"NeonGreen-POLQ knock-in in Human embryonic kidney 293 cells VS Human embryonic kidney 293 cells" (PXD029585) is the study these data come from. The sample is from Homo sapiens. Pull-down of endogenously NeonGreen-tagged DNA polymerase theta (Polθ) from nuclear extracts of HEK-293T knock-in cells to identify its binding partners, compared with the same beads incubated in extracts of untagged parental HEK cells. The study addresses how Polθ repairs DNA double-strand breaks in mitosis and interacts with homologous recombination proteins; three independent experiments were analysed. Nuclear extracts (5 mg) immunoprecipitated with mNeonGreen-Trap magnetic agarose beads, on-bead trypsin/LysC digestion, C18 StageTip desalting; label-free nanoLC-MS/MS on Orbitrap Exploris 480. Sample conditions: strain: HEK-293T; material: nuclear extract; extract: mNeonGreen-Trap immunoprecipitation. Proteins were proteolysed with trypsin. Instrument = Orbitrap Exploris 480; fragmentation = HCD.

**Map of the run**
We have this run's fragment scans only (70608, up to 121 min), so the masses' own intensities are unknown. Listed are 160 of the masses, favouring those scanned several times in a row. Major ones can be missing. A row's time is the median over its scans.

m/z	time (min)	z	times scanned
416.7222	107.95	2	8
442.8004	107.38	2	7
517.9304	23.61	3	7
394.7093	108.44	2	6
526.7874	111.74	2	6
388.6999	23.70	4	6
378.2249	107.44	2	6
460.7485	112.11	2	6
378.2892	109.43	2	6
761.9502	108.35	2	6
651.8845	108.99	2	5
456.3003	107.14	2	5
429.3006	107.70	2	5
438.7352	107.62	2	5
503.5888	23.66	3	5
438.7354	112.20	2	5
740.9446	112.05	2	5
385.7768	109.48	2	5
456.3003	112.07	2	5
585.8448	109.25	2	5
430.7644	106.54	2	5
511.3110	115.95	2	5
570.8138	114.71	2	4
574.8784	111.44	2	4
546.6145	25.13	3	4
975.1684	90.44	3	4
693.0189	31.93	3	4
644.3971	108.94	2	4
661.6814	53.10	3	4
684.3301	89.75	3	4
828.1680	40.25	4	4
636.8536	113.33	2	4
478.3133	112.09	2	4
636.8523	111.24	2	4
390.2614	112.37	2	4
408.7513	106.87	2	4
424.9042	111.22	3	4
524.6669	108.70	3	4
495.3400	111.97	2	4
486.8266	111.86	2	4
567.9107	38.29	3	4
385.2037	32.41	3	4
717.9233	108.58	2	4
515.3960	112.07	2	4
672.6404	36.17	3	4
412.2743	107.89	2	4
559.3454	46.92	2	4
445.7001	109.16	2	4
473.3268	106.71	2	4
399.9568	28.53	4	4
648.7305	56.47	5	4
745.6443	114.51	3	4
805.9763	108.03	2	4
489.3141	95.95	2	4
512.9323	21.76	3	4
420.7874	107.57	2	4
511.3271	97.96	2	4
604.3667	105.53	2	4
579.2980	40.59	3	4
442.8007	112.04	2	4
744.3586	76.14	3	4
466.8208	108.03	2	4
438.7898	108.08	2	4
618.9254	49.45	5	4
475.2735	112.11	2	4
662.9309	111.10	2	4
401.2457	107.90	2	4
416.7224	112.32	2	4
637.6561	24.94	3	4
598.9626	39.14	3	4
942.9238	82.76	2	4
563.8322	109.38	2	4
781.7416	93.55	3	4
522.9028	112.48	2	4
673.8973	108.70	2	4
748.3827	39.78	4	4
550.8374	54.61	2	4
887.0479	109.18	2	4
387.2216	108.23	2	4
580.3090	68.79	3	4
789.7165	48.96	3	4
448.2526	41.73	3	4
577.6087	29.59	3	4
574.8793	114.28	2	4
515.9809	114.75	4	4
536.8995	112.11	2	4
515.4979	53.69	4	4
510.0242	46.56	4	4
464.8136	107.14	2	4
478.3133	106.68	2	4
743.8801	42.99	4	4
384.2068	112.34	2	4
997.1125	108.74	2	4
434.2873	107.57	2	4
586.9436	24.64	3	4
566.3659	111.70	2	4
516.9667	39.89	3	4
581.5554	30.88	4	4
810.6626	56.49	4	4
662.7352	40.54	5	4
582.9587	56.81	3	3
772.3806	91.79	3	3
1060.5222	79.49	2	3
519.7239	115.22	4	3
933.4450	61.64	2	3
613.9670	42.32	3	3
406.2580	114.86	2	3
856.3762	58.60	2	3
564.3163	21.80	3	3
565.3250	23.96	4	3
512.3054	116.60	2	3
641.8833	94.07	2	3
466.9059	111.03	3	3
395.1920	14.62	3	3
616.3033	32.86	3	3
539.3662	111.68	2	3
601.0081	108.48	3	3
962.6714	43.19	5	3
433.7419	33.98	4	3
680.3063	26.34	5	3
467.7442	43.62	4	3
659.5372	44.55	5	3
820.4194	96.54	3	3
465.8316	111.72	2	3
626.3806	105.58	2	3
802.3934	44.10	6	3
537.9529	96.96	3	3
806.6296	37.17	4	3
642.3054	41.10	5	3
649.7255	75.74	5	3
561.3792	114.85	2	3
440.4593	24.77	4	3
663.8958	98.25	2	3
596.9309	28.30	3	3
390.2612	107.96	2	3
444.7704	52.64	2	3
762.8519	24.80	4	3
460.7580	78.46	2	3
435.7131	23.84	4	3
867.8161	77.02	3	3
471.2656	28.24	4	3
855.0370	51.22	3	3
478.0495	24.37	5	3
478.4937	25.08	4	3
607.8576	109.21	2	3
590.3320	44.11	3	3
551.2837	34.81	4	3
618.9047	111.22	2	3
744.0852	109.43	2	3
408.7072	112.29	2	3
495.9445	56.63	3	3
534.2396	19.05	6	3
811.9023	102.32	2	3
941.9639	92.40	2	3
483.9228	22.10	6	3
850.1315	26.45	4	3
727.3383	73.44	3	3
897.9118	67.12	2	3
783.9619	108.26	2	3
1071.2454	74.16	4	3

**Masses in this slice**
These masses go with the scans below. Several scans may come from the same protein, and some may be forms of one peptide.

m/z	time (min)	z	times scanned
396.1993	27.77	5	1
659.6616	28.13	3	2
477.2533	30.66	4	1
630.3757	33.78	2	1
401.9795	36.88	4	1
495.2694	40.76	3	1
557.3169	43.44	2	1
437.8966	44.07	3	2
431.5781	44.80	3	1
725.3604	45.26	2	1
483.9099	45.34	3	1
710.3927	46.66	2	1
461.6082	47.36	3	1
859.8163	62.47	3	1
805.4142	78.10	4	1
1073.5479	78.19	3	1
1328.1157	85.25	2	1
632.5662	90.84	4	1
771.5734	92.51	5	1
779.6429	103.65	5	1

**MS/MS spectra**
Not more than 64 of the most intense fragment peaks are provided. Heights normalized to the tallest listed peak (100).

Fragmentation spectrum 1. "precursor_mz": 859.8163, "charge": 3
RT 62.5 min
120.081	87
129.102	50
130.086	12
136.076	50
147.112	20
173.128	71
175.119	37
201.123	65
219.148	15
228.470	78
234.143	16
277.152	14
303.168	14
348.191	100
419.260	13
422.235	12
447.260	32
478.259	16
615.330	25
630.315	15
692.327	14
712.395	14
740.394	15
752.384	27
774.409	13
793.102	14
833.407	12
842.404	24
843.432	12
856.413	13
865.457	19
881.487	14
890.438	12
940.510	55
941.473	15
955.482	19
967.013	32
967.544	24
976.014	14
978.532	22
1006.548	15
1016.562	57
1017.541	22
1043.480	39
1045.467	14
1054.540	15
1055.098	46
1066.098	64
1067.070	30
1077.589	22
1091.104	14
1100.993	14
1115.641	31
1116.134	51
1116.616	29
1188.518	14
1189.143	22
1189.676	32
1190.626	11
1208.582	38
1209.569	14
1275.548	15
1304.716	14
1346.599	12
Proposed sequence: SLFVVVGDRGKDQVVILHHMLSK
Assignment confidence: 0.90
Source protein: RNA cytidine acetyltransferase (NAT10, Q9H0A0)
Fragment annotation:
imm F	120.081
y1-18	129.102
y1-17	130.086
y1	147.112
a2	173.128
b2	201.123
y2	234.143
b3	348.191
b4	447.260
y5	615.330
y6	752.384
y7	865.457
y17^2+	967.013
y18^2+	1016.562
y19^2+	1066.098
y20^2+	1115.641
y20^2+ isotope	1116.134
y21^2+	1189.143

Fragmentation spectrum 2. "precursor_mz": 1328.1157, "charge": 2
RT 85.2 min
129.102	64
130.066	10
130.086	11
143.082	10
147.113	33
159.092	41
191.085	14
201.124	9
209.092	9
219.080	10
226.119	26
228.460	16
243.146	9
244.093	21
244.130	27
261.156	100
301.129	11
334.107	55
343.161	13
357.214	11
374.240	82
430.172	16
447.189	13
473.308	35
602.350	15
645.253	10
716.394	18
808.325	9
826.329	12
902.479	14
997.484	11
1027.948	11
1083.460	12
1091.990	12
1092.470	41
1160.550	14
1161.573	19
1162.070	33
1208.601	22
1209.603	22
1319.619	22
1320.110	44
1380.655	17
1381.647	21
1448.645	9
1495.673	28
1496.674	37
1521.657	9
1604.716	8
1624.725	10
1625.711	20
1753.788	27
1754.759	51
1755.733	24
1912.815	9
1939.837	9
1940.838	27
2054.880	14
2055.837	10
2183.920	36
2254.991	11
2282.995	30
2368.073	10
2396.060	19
Proposed sequence: SMDLSEYIIRGDDEEWNEVLNK
Assignment confidence: 0.99
Source protein: RNA cytidine acetyltransferase (NAT10, Q9H0A0)
Fragment annotation:
y1-18	129.102
y1-17	130.086
y1	147.113
imm W	159.092
a2	191.085
LS internal	201.124
b2	219.080
y2-18	243.146
NE internal	244.093
y2-17	244.130
y2	261.156
WN internal	301.129
b3	334.107
NEV internal	343.161
y3-17	357.214
y3	374.240
EWN internal	430.172
b4	447.189
y4	473.308
y5	602.350
b6-18	645.253
y6	716.394
b7-18	808.325
b7	826.329
y7	902.479
b18-17^2+	1083.460
y9	1160.550
y19^2+	1161.573
y19^2+ isotope	1162.070
b10	1208.601
b10 isotope	1209.603
b12	1380.655
b12 isotope	1381.647
b13	1495.673
b13 isotope	1496.674
b14	1624.725
b16	1939.837

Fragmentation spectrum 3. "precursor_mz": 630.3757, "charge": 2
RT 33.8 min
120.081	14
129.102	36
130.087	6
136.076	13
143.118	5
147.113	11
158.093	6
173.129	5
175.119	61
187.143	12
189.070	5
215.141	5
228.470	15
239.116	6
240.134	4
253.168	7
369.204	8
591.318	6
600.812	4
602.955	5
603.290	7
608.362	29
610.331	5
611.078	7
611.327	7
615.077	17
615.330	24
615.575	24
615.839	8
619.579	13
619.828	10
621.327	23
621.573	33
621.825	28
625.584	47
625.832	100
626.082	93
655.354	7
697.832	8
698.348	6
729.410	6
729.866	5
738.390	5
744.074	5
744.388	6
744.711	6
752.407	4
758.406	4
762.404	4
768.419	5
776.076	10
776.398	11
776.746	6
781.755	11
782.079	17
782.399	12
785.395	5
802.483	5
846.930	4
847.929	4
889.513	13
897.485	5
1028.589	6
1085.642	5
Proposed sequence: TLRSTVALTAAR
Assignment confidence: 0.90
Source protein: RNA cytidine acetyltransferase (NAT10, Q9H0A0)
Fragment annotation:
y1-17	158.093
y1	175.119
a2	187.143
b2	215.141
y8	802.483
y9	889.513
y10-17	1028.589
b11	1085.642

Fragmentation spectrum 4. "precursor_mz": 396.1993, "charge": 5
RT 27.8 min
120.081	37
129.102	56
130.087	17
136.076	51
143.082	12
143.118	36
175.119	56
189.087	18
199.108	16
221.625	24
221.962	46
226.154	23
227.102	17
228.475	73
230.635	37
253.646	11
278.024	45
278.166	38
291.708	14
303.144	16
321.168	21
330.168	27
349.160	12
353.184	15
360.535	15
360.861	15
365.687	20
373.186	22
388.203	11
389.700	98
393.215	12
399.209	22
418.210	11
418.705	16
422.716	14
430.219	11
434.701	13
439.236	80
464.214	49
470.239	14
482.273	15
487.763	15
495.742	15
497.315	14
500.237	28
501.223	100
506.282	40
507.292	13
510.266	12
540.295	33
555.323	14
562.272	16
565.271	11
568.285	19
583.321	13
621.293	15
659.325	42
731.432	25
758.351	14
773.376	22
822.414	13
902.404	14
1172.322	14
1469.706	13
Proposed sequence: YRTEAHQDVVGRFNER
Assignment confidence: 0.99
Source protein: RNA cytidine acetyltransferase (NAT10, Q9H0A0)
Fragment annotation:
imm F	120.081
imm Y	136.076
y1	175.119
b2-17	303.144
y6^2+	389.700
y3	418.210
b7-18^2+	434.701
y7^2+	439.236
b8^2+	501.223
y4	565.271
b5	621.293
b6	758.351

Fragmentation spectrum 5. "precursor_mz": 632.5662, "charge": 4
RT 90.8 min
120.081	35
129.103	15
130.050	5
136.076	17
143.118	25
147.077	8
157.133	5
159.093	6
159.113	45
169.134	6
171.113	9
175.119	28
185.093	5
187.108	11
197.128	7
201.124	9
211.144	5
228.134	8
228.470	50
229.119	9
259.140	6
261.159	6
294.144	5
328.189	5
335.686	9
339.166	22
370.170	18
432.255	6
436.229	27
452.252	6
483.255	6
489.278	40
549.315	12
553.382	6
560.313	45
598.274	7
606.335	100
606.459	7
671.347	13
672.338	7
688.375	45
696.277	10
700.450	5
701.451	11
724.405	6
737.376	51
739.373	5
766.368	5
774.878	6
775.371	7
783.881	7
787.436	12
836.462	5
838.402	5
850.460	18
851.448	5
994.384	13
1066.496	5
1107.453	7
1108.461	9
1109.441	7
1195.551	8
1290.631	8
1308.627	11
Proposed sequence: SVDQLEKEIELPSGQLMGLFNR plus an aluminium ion in place of three protons (+23.958 Da), site not determined
Assignment confidence: 0.90
Source protein: RNA cytidine acetyltransferase (NAT10, Q9H0A0)
Fragment annotation:
imm F	120.081
GL-28 internal	143.118
a2	159.113
GL internal	171.113
y1	175.119
PS internal	185.093
b2	187.108
LP internal	211.144
LF internal	261.159
PSGQ internal	370.170
y3	436.229
PSGQL internal	483.255
y4	549.315
b10^2+	598.274
y5	606.335
b6	696.277
y6	737.376
b14-18^2+	766.368
b14^2+	775.371
y7	850.460
b9	1066.496
b10	1195.551
b11	1308.627

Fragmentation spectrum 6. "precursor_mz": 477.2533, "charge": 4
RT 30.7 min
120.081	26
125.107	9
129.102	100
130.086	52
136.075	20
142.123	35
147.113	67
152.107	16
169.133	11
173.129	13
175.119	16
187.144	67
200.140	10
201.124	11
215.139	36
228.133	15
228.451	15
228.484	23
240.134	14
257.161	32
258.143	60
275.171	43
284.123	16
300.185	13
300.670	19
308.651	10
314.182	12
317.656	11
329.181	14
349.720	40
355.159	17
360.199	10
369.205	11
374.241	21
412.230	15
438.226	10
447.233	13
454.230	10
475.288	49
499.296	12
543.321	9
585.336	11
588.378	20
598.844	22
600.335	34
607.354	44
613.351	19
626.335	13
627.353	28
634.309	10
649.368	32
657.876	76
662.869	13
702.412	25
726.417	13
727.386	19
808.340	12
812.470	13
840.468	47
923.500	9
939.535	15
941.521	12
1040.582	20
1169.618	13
Proposed sequence: EHRQTIQYIHPADAVK
Assignment confidence: 0.90
Source protein: RNA cytidine acetyltransferase (NAT10, Q9H0A0)
Fragment annotation:
y1-18	129.102
y1-17	130.086
imm Y	136.075
y1	147.113
y6^2+	300.670
b5-18^2+	317.656
y7-18^2+	360.199
y7^2+	369.205
b7-18^2+	438.226
b7^2+	447.233
y6	600.335
b5-18	634.309
Likely also present: LTQRQVNITVQK, charge 3, m/z 476.62; its peaks: b2 215.139, y2 275.171, y3 374.241, y4 475.288, b4 499.296, b5 627.353, y6 702.412, b7 840.468

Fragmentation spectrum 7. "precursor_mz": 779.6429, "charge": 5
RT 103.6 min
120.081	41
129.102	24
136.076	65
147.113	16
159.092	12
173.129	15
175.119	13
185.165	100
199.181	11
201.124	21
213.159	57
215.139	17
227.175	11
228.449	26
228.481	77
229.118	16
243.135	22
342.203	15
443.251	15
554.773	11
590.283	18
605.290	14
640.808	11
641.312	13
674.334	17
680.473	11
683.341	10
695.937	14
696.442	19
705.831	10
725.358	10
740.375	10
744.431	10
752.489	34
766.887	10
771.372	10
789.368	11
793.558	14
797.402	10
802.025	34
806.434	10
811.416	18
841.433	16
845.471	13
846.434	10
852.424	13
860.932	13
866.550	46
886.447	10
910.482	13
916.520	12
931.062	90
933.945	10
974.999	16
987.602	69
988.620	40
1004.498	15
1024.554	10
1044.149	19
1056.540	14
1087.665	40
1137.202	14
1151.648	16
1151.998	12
Proposed sequence: VLETPQEIHTVSSEAVSLLEEVITPRKDLPPLLLK
Assignment confidence: 0.99
Source protein: RNA cytidine acetyltransferase (NAT10, Q9H0A0)
Fragment annotation:
y1-18	129.102
y1	147.113
TV-28 internal	173.129
a2	185.165
LL-28 internal	199.181
TV internal	201.124
b2	213.159
IT internal	215.139
LL internal	227.175
EV internal	229.118
LE internal	243.135
b3	342.203
b4	443.251
y6	680.473
y12^2+	695.937
y18^3+	696.442
y13^2+	752.489
b14-18^2+	766.887
y7	793.558
b7	797.402
y14^2+	802.025
b15^2+	811.416
b16-17^2+	852.424
b16^2+	860.932
y15^2+	866.550
b8	910.482
y16^2+	931.062
y17^2+	987.602
y18^2+	1044.149
y19^2+	1087.665
y20^2+	1137.202

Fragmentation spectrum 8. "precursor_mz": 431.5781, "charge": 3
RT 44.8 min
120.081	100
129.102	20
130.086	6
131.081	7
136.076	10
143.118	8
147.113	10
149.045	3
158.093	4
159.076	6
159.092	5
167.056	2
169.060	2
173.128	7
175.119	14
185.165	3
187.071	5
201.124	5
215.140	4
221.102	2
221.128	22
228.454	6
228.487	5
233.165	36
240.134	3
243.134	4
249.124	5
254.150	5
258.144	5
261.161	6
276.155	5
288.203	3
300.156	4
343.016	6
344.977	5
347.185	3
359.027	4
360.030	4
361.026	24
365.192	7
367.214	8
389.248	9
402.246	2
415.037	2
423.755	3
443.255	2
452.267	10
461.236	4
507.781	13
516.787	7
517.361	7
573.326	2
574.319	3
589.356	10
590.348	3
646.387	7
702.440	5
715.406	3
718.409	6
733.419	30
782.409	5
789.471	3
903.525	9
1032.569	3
Proposed sequence: FIEGISEKTLR
Assignment confidence: 0.99
Source protein: RNA cytidine acetyltransferase (NAT10, Q9H0A0)
Fragment annotation:
imm F	120.081
y1-17	158.093
EG-28 internal	159.076
EG-18 internal	169.060
IS-28 internal	173.128
y1	175.119
EG internal	187.071
IS internal	201.124
TL internal	215.140
a2	233.165
EK-18 internal	240.134
IE internal	243.134
EK internal	258.144
b2	261.161
y2	288.203
IEG internal	300.156
y6^2+	367.214
y3	389.248
y7^2+	423.755
y8^2+	452.267
y9-18^2+	507.781
y9^2+	516.787
y10^2+	573.326
y5	646.387
y6-18	715.406
y6	733.419
y8	903.525
y9	1032.569

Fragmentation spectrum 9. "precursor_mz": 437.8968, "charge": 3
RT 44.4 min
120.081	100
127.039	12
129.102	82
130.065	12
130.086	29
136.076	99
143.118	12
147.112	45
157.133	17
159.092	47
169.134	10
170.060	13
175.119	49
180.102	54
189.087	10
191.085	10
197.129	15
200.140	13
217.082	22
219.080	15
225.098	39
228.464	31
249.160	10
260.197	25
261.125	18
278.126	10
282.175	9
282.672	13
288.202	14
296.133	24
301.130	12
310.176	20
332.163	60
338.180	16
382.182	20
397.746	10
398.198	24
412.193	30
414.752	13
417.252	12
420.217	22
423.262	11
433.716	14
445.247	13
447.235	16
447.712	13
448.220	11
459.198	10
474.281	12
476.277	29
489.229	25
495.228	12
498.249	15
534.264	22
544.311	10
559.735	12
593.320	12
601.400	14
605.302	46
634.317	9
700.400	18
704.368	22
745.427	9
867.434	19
Proposed sequence: LM[Oxidation]ALYVASHYK
Assignment confidence: 0.99
Source protein: RNA cytidine acetyltransferase (NAT10, Q9H0A0)
Fragment annotation:
y1-18	129.102
y1-17	130.086
imm Y	136.076
y1	147.112
b2-64	197.129
b2	261.125
ASH-18 internal	278.126
ASH internal	296.133
y2	310.176
b3	332.163
a4	417.252
b4	445.247
y3	447.235
ASHY internal	459.198
M[Oxidation]ALY internal	495.228
y4	534.264
b5-64	544.311
y5	605.302
y6	704.368
y7	867.434

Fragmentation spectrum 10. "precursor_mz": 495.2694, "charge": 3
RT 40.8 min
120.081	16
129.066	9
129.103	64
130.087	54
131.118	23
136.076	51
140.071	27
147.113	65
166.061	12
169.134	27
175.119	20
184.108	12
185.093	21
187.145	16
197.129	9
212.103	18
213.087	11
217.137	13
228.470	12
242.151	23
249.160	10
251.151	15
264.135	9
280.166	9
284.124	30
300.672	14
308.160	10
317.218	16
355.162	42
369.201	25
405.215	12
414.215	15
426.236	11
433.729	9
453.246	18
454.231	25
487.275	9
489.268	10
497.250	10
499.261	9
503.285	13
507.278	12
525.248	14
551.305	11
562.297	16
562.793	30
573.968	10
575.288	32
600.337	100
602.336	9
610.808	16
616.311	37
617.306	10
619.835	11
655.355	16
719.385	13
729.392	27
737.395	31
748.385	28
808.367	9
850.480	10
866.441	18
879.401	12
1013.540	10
Compared with scan 6, the neutral mass is about 422.20 Da lighter. Shared peaks include that scan's y1, y6, y6^2+ and y7^2+.
Proposed sequence: QTIQYIHPADAVK
Assignment confidence: 0.99
Source protein: RNA cytidine acetyltransferase (NAT10, Q9H0A0)
Fragment annotation:
y1-18	129.103
y1-17	130.087
imm Y	136.076
y1	147.113
b2-18	212.103
b2-17	213.087
IQ internal	242.151
IH internal	251.151
PAD internal	284.124
y6^2+	300.672
y3	317.218
PADA internal	355.162
y7^2+	369.201
IQY internal	405.215
YIH internal	414.215
b7-18^2+	433.729
b4-18	453.246
b4-17	454.231
prec-18^3+	489.268
y5	503.285
y9^2+	507.278
y10-18^2+	562.297
y10-17^2+	562.793
b10-18^2+	575.288
y6	600.337
b11-18^2+	610.808
b5-18	616.311
y7-18	719.385
b6-18	729.392
y7	737.395
y8	850.480
y9	1013.540

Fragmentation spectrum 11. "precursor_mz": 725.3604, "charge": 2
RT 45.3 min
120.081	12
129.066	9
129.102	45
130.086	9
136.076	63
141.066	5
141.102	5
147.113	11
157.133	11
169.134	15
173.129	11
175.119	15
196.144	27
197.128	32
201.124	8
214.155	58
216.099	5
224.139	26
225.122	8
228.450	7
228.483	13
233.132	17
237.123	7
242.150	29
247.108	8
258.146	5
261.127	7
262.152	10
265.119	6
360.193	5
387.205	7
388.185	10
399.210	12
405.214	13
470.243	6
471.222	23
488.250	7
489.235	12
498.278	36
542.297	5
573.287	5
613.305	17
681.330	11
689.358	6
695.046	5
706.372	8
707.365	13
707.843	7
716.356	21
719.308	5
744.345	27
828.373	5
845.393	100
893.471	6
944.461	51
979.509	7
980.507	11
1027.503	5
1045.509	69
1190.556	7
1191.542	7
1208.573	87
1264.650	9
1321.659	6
Proposed sequence: QLYTVTMDVHSR
Assignment confidence: 0.99
Source protein: RNA cytidine acetyltransferase (NAT10, Q9H0A0)
Fragment annotation:
imm Y	136.076
TV-28 internal	173.129
y1	175.119
TV internal	201.124
a2	214.155
b2-18	224.139
b2-17	225.122
YT-28 internal	237.123
b2	242.150
YT-18 internal	247.108
y2	262.152
YT internal	265.119
b3-18	387.205
b3-17	388.185
y3	399.210
b3	405.214
b4-18	488.250
b4-17	489.235
y4	498.278
y5	613.305
b6	706.372
prec-18^2+	716.356
y6	744.345
y7-17	828.373
y7	845.393
y8	944.461
y9-18	1027.503
y9	1045.509
y10-18	1190.556
y10-17	1191.542
y10	1208.573
y11	1321.659

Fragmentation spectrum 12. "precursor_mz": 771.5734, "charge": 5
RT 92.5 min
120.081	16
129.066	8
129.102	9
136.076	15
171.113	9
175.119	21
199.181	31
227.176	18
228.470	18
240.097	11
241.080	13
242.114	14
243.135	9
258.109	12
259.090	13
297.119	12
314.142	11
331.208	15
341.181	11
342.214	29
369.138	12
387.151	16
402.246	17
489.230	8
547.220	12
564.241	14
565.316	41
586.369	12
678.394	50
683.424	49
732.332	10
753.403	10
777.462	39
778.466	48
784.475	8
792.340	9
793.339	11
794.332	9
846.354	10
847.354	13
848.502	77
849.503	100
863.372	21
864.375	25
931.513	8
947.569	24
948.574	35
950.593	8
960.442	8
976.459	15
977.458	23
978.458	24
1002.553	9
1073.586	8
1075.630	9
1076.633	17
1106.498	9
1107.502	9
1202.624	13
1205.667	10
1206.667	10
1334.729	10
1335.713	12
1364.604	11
Proposed sequence: YCYYNETHKILGNTFGM[Oxidation]CVLQDFEALTPNLLAR
Assignment confidence: 0.60
Source protein: RNA cytidine acetyltransferase (NAT10, Q9H0A0), if the peptide is right
Fragment annotation:
imm F	120.081
imm Y	136.076
y1	175.119
y6^2+	342.214
y5	586.369
y6	683.424
y7	784.475
y9-18	950.593
Likely also present: QGQYSPMAIEEQVAVIYAGVR, charge 3, m/z 770.39; its peaks: y3 331.208, y4 402.246, b5 564.241, y6 678.394, y7 777.462, b7 792.340, y8 848.502, b8 863.372, y9 947.569, b9 976.459, y10 1075.630

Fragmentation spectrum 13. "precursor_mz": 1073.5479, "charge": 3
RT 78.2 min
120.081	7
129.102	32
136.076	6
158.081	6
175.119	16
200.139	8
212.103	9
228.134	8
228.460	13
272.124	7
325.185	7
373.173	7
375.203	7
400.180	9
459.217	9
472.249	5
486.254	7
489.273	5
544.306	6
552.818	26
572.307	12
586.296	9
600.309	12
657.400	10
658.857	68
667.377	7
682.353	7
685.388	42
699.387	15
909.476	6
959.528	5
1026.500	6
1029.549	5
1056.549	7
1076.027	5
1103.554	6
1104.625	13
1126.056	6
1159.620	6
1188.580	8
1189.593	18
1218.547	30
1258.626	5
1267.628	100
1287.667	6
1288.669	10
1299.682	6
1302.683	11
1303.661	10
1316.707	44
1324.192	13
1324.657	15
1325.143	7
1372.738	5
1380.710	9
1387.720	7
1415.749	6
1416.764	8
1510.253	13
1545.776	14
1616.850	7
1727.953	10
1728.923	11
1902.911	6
Proposed sequence: KASGDLIPWTVSEQFQDPDFGGLSGGRVVR
Assignment confidence: 0.90
Source protein: RNA cytidine acetyltransferase (NAT10, Q9H0A0)
Fragment annotation:
imm F	120.081
y1	175.119
b2	200.139
GGL internal	228.134
SGDL internal	373.173
FGGL internal	375.203
b5	459.217
y11-17^2+	544.306
y11^2+	552.818
b6	572.307
y13^2+	658.857
b7-18	667.377
b7	685.388
y11	1104.625
y21^2+	1126.056
b22^2+	1188.580
y23-18^2+	1258.626
y23^2+	1267.628
y13-17	1299.682
y13	1316.707
y25^2+	1380.710
y28^2+	1510.253
y29^2+	1545.776
b17	1902.911

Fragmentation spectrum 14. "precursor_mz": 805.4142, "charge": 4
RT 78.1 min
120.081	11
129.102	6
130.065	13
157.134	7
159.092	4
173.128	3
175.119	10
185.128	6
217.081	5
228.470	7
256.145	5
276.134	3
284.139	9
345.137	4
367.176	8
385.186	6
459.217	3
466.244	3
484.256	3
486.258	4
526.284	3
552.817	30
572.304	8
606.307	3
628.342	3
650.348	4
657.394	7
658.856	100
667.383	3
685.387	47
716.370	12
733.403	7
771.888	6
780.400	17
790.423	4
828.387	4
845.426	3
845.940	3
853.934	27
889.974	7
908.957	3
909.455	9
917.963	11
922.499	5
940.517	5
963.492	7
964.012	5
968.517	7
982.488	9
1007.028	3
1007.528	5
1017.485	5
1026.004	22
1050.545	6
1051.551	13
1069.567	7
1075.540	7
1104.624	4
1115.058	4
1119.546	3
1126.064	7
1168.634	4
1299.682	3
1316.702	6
The same neutral mass as scan 13, in a different charge state and at about the same time. Shared peaks include that scan's b6, b7, y1, y11, y11^2+, y13, y13^2+ and y21^2+.
Proposed sequence: KASGDLIPWTVSEQFQDPDFGGLSGGRVVR
Assignment confidence: 0.90
Source protein: RNA cytidine acetyltransferase (NAT10, Q9H0A0)
Fragment annotation:
imm F	120.081
imm W	159.092
y1	175.119
SE internal	217.081
PW-28 internal	256.145
QF internal	276.134
PW internal	284.139
PWT-18 internal	367.176
PWT internal	385.186
b5	459.217
PWTV internal	484.256
b10-18^2+	526.284
y11^2+	552.817
b6	572.304
b12^2+	628.342
y13-17^2+	650.348
a7	657.394
y13^2+	658.856
b7-18	667.383
b7	685.387
y14^2+	716.370
y15-17^2+	771.888
y15^2+	780.400
y23^3+	845.426
y16^2+	853.934
y17-18^2+	908.957
y17-17^2+	909.455
y17^2+	917.963
b9	968.517
y18^2+	982.488
y19-17^2+	1017.485
y19^2+	1026.004
b10-18	1051.551
b10	1069.567
y20^2+	1075.540
y11	1104.624
y21^2+	1126.064
b11	1168.634
y13-17	1299.682
y13	1316.702

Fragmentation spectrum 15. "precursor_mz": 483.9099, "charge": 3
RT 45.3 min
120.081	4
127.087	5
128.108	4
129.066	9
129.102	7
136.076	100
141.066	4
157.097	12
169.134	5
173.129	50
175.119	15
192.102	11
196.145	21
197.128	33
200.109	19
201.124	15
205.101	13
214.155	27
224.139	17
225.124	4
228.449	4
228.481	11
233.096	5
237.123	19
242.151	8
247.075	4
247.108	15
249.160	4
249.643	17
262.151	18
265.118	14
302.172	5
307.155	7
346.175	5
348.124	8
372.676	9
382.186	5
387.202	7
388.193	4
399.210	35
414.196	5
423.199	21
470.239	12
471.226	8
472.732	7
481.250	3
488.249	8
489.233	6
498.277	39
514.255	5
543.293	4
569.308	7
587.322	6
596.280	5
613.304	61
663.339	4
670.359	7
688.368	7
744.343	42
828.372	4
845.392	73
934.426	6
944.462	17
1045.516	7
The same neutral mass as scan 11, in a different charge state and at about the same time. Shared peaks include scan 11's y2, y3, y4, y5, y6, y7, y8 and y9.
Proposed sequence: QLYTVTMDVHSR
Assignment confidence: 0.99
Source protein: RNA cytidine acetyltransferase (NAT10, Q9H0A0)
Fragment annotation:
imm Y	136.076
TV-28 internal	173.129
y1	175.119
y3^2+	200.109
TV internal	201.124
TM-28 internal	205.101
a2	214.155
b2-18	224.139
b2-17	225.124
TM internal	233.096
YT-28 internal	237.123
b2	242.151
MD internal	247.075
YT-18 internal	247.108
y4^2+	249.643
y2	262.151
YT internal	265.118
TVT internal	302.172
y5^2+	307.155
TMD internal	348.124
y6^2+	372.676
y3-17	382.186
b3-18	387.202
y3	399.210
y7-18^2+	414.196
y7^2+	423.199
y8^2+	472.732
y4-17	481.250
b4-18	488.249
b4-17	489.233
y4	498.277
y9-18^2+	514.255
b5-18	587.322
y5-17	596.280
y5	613.304
b6-18	688.368
y6	744.343
y7-17	828.372
y7	845.392
b8-18	934.426
y8	944.462
y9	1045.516

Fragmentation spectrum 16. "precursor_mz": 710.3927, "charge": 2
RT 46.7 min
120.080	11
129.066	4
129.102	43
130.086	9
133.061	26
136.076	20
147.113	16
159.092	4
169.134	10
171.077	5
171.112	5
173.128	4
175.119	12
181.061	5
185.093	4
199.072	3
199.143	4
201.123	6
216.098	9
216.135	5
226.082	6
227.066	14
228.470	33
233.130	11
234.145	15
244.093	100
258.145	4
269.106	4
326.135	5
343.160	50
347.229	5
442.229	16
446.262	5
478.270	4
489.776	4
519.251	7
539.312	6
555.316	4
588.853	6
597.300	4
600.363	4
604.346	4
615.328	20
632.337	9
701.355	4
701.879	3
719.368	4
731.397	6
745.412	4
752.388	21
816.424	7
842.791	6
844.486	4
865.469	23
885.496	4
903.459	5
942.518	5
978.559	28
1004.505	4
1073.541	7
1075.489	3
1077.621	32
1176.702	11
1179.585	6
Relative to scan 1, this peptide measures about 1157.66 Da lighter. Shared peaks include scan 1's y1, y2, y5, y6 and y7.
Proposed sequence: DQVVILHHMLSK
Assignment confidence: 0.99
Source protein: RNA cytidine acetyltransferase (NAT10, Q9H0A0)
Fragment annotation:
y1-18	129.102
y1-17	130.086
y1	147.113
LS-28 internal	173.128
VV internal	199.143
LS internal	201.123
a2	216.098
y2-18	216.135
b2-18	226.082
b2-17	227.066
y2	234.145
b2	244.093
HM internal	269.106
b3-17	326.135
b3	343.160
y3	347.229
b4	442.229
y4	478.270
y8^2+	489.776
LHHM internal	519.251
y9^2+	539.312
b5	555.316
y10^2+	588.853
y5	615.328
prec-17^2+	701.879
y6	752.388
y7	865.469
b8	942.518
y8	978.559
b9	1073.541
y9	1077.621
y10	1176.702

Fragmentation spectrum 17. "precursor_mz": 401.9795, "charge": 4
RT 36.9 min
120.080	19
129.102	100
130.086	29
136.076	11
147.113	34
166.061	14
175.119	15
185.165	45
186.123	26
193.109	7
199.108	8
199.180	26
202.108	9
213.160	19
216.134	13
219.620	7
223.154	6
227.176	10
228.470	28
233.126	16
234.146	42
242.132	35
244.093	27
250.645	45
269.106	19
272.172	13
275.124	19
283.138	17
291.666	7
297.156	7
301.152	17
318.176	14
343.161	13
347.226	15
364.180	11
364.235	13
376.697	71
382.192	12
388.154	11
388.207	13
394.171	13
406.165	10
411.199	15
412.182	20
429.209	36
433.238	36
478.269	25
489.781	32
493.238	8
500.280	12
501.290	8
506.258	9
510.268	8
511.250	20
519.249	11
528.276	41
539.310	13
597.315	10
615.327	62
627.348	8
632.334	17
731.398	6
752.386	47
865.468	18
Compared with scan 16, this peptide measures about 185.12 Da heavier. Shared peaks include that scan's y2, y3, y4, y5, y6, y7, y8^2+ and y9^2+. Moved by the same mass: that scan's b2 to 429.209 (b4 here), b3 to 528.276 (b5 here), b4 to 627.348 (b6 here).
Proposed sequence: GKDQVVILHHMLSK
Assignment confidence: 0.99
Source protein: RNA cytidine acetyltransferase (NAT10, Q9H0A0)
Fragment annotation:
y1-18	129.102
y1-17	130.086
y1	147.113
VI-28 internal	185.165
b2	186.123
IL-28 internal	199.180
VI internal	213.160
y2-18	216.134
IL internal	227.176
y2	234.146
DQ internal	244.093
HM internal	269.106
HH internal	275.124
b3-18	283.138
b3	301.152
DQV internal	343.161
y3	347.226
ILH internal	364.235
y6^2+	376.697
HML internal	382.192
LHH internal	388.207
HHM internal	406.165
b4-18	411.199
b4-17	412.182
b4	429.209
y7^2+	433.238
y4	478.269
y8^2+	489.781
a5	500.280
ILHH internal	501.290
b5-18	510.268
b5-17	511.250
LHHM internal	519.249
b5	528.276
y9^2+	539.310
y5-18	597.315
y5	615.327
b6	627.348
y6	752.386
y7	865.468

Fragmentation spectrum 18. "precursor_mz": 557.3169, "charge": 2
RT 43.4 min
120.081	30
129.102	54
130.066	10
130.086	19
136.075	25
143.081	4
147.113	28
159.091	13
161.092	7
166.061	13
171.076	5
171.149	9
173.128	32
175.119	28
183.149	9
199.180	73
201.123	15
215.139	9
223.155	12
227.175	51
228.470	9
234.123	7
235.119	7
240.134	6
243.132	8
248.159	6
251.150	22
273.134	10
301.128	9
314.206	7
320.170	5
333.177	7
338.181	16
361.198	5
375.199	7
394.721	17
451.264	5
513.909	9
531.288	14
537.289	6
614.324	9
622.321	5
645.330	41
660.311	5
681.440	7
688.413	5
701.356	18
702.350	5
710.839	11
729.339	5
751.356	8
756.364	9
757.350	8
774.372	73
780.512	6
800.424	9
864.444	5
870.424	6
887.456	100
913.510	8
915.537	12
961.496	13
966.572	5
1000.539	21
Proposed sequence: ILIENGVAER
Assignment confidence: 0.99
Source protein: RNA cytidine acetyltransferase (NAT10, Q9H0A0)
Fragment annotation:
y1	175.119
a2	199.180
IE-28 internal	215.139
b2	227.175
IE internal	243.132
y3	375.199
y5	531.288
y6	645.330
y7-18	756.364
y7-17	757.350
y7	774.372
y8-17	870.424
y8	887.456
y9	1000.539

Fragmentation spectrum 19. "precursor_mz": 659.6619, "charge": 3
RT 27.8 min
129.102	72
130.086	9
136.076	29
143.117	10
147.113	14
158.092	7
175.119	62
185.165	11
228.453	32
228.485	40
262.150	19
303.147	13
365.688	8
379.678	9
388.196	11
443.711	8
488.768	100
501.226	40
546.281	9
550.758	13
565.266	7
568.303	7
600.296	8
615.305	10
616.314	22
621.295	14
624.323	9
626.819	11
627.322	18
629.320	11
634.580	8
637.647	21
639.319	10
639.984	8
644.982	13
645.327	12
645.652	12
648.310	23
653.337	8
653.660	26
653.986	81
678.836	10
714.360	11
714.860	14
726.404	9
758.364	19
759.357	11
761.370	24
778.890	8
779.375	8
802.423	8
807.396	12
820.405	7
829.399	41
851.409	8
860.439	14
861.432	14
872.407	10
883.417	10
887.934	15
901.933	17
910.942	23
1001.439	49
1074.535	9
Same neutral mass as scan 4, in a different charge state and at about the same time. Recurring here: that scan's b5, b6, b8^2+, y1 and y4.
Proposed sequence: YRTEAHQDVVGRFNER
Assignment confidence: 0.99
Source protein: RNA cytidine acetyltransferase (NAT10, Q9H0A0)
Fragment annotation:
imm Y	136.076
y1-17	158.092
y1	175.119
b2-17	303.147
b6^2+	379.678
b7^2+	443.711
y8^2+	488.768
b8^2+	501.226
y9^2+	546.281
b9^2+	550.758
y4	565.266
b10^2+	600.296
b5	621.295
prec-18^3+	653.660
prec-17^3+	653.986
y11^2+	678.836
y12^2+	714.360
y12^2+ isotope	714.860
b6	758.364
y6-17	761.370
y13^2+	778.890
y14-18^2+	820.405
y14^2+	829.399
y7-17	860.439
b15^2+	901.933
b8	1001.439
y9-17	1074.535

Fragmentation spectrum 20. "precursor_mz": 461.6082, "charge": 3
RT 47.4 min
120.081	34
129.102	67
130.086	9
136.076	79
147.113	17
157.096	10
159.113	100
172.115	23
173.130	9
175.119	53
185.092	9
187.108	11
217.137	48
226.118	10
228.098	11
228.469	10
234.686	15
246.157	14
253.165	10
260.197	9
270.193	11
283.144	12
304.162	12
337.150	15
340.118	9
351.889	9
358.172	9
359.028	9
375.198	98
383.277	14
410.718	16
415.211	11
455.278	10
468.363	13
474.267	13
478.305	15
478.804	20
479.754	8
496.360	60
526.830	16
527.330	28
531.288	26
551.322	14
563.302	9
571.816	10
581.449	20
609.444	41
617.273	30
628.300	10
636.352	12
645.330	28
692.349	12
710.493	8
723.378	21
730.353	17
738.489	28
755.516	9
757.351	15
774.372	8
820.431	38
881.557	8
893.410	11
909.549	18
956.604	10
Relative to scan 18, the neutral mass is about 269.18 Da heavier. The peaks in common include scan 18's y1, y3, y5, y6 and y7. Shifted by that mass: scan 18's b2 to 496.360 (b4 here).
Proposed sequence: IRILIENGVAER
Assignment confidence: 0.99
Source protein: RNA cytidine acetyltransferase (NAT10, Q9H0A0)
Fragment annotation:
y1	175.119
b2-17	253.165
b2	270.193
y2	304.162
y3-17	358.172
y3	375.198
b3	383.277
b8^2+	455.278
a4	468.363
y4	474.267
b4	496.360
y5	531.288
a5	581.449
b5	609.444
y6-17	628.300
y6	645.330
a6	710.493
b6	738.489
y7-17	757.351
y7	774.372
a8	881.557
b8	909.549

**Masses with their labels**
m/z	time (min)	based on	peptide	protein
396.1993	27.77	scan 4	YRTEAHQDVVGRFNER	NAT10
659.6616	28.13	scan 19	YRTEAHQDVVGRFNER	NAT10
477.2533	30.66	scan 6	EHRQTIQYIHPADAVK	NAT10
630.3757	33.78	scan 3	TLRSTVALTAAR	NAT10
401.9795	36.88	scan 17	GKDQVVILHHMLSK	NAT10
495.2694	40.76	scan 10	QTIQYIHPADAVK	NAT10
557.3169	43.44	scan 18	ILIENGVAER	NAT10
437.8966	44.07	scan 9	LM[Oxidation]ALYVASHYK	NAT10
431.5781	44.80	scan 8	FIEGISEKTLR	NAT10
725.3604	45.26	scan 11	QLYTVTMDVHSR	NAT10
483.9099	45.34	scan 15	QLYTVTMDVHSR	NAT10
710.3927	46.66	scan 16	DQVVILHHMLSK	NAT10
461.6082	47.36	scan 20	IRILIENGVAER	NAT10
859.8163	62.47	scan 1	SLFVVVGDRGKDQVVILHHMLSK	NAT10
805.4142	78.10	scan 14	KASGDLIPWTVSEQFQDPDFGGLSGGRVVR	NAT10
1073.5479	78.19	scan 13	KASGDLIPWTVSEQFQDPDFGGLSGGRVVR	NAT10
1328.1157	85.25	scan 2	SMDLSEYIIRGDDEEWNEVLNK	NAT10
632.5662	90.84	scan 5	SVDQLEKEIELPSGQLMGLFNR + an aluminium ion in place of three protons (+23.958 Da) (site open)	NAT10
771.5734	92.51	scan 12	YCYYNETHKILGNTFGM[Oxidation]CVLQDFEALTPNLLAR (uncertain)	NAT10, if the peptide is right
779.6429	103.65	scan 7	VLETPQEIHTVSSEAVSLLEEVITPRKDLPPLLLK	NAT10

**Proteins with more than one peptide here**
- Scans 1, 2, 3, 4, 5, 6, 7, 8, 9, 10, 11, 13, 14, 15, 16, 17, 18, 19 and 20: 16 peptides of RNA cytidine acetyltransferase (NAT10, Q9H0A0). These scans cover residues 10-21, 24-46, 159-186, 267-286, 363-378, 529-539, 599-628, 663-697, 876-897 and 957-978 of its 1025 residues. Scan 12 may belong here too.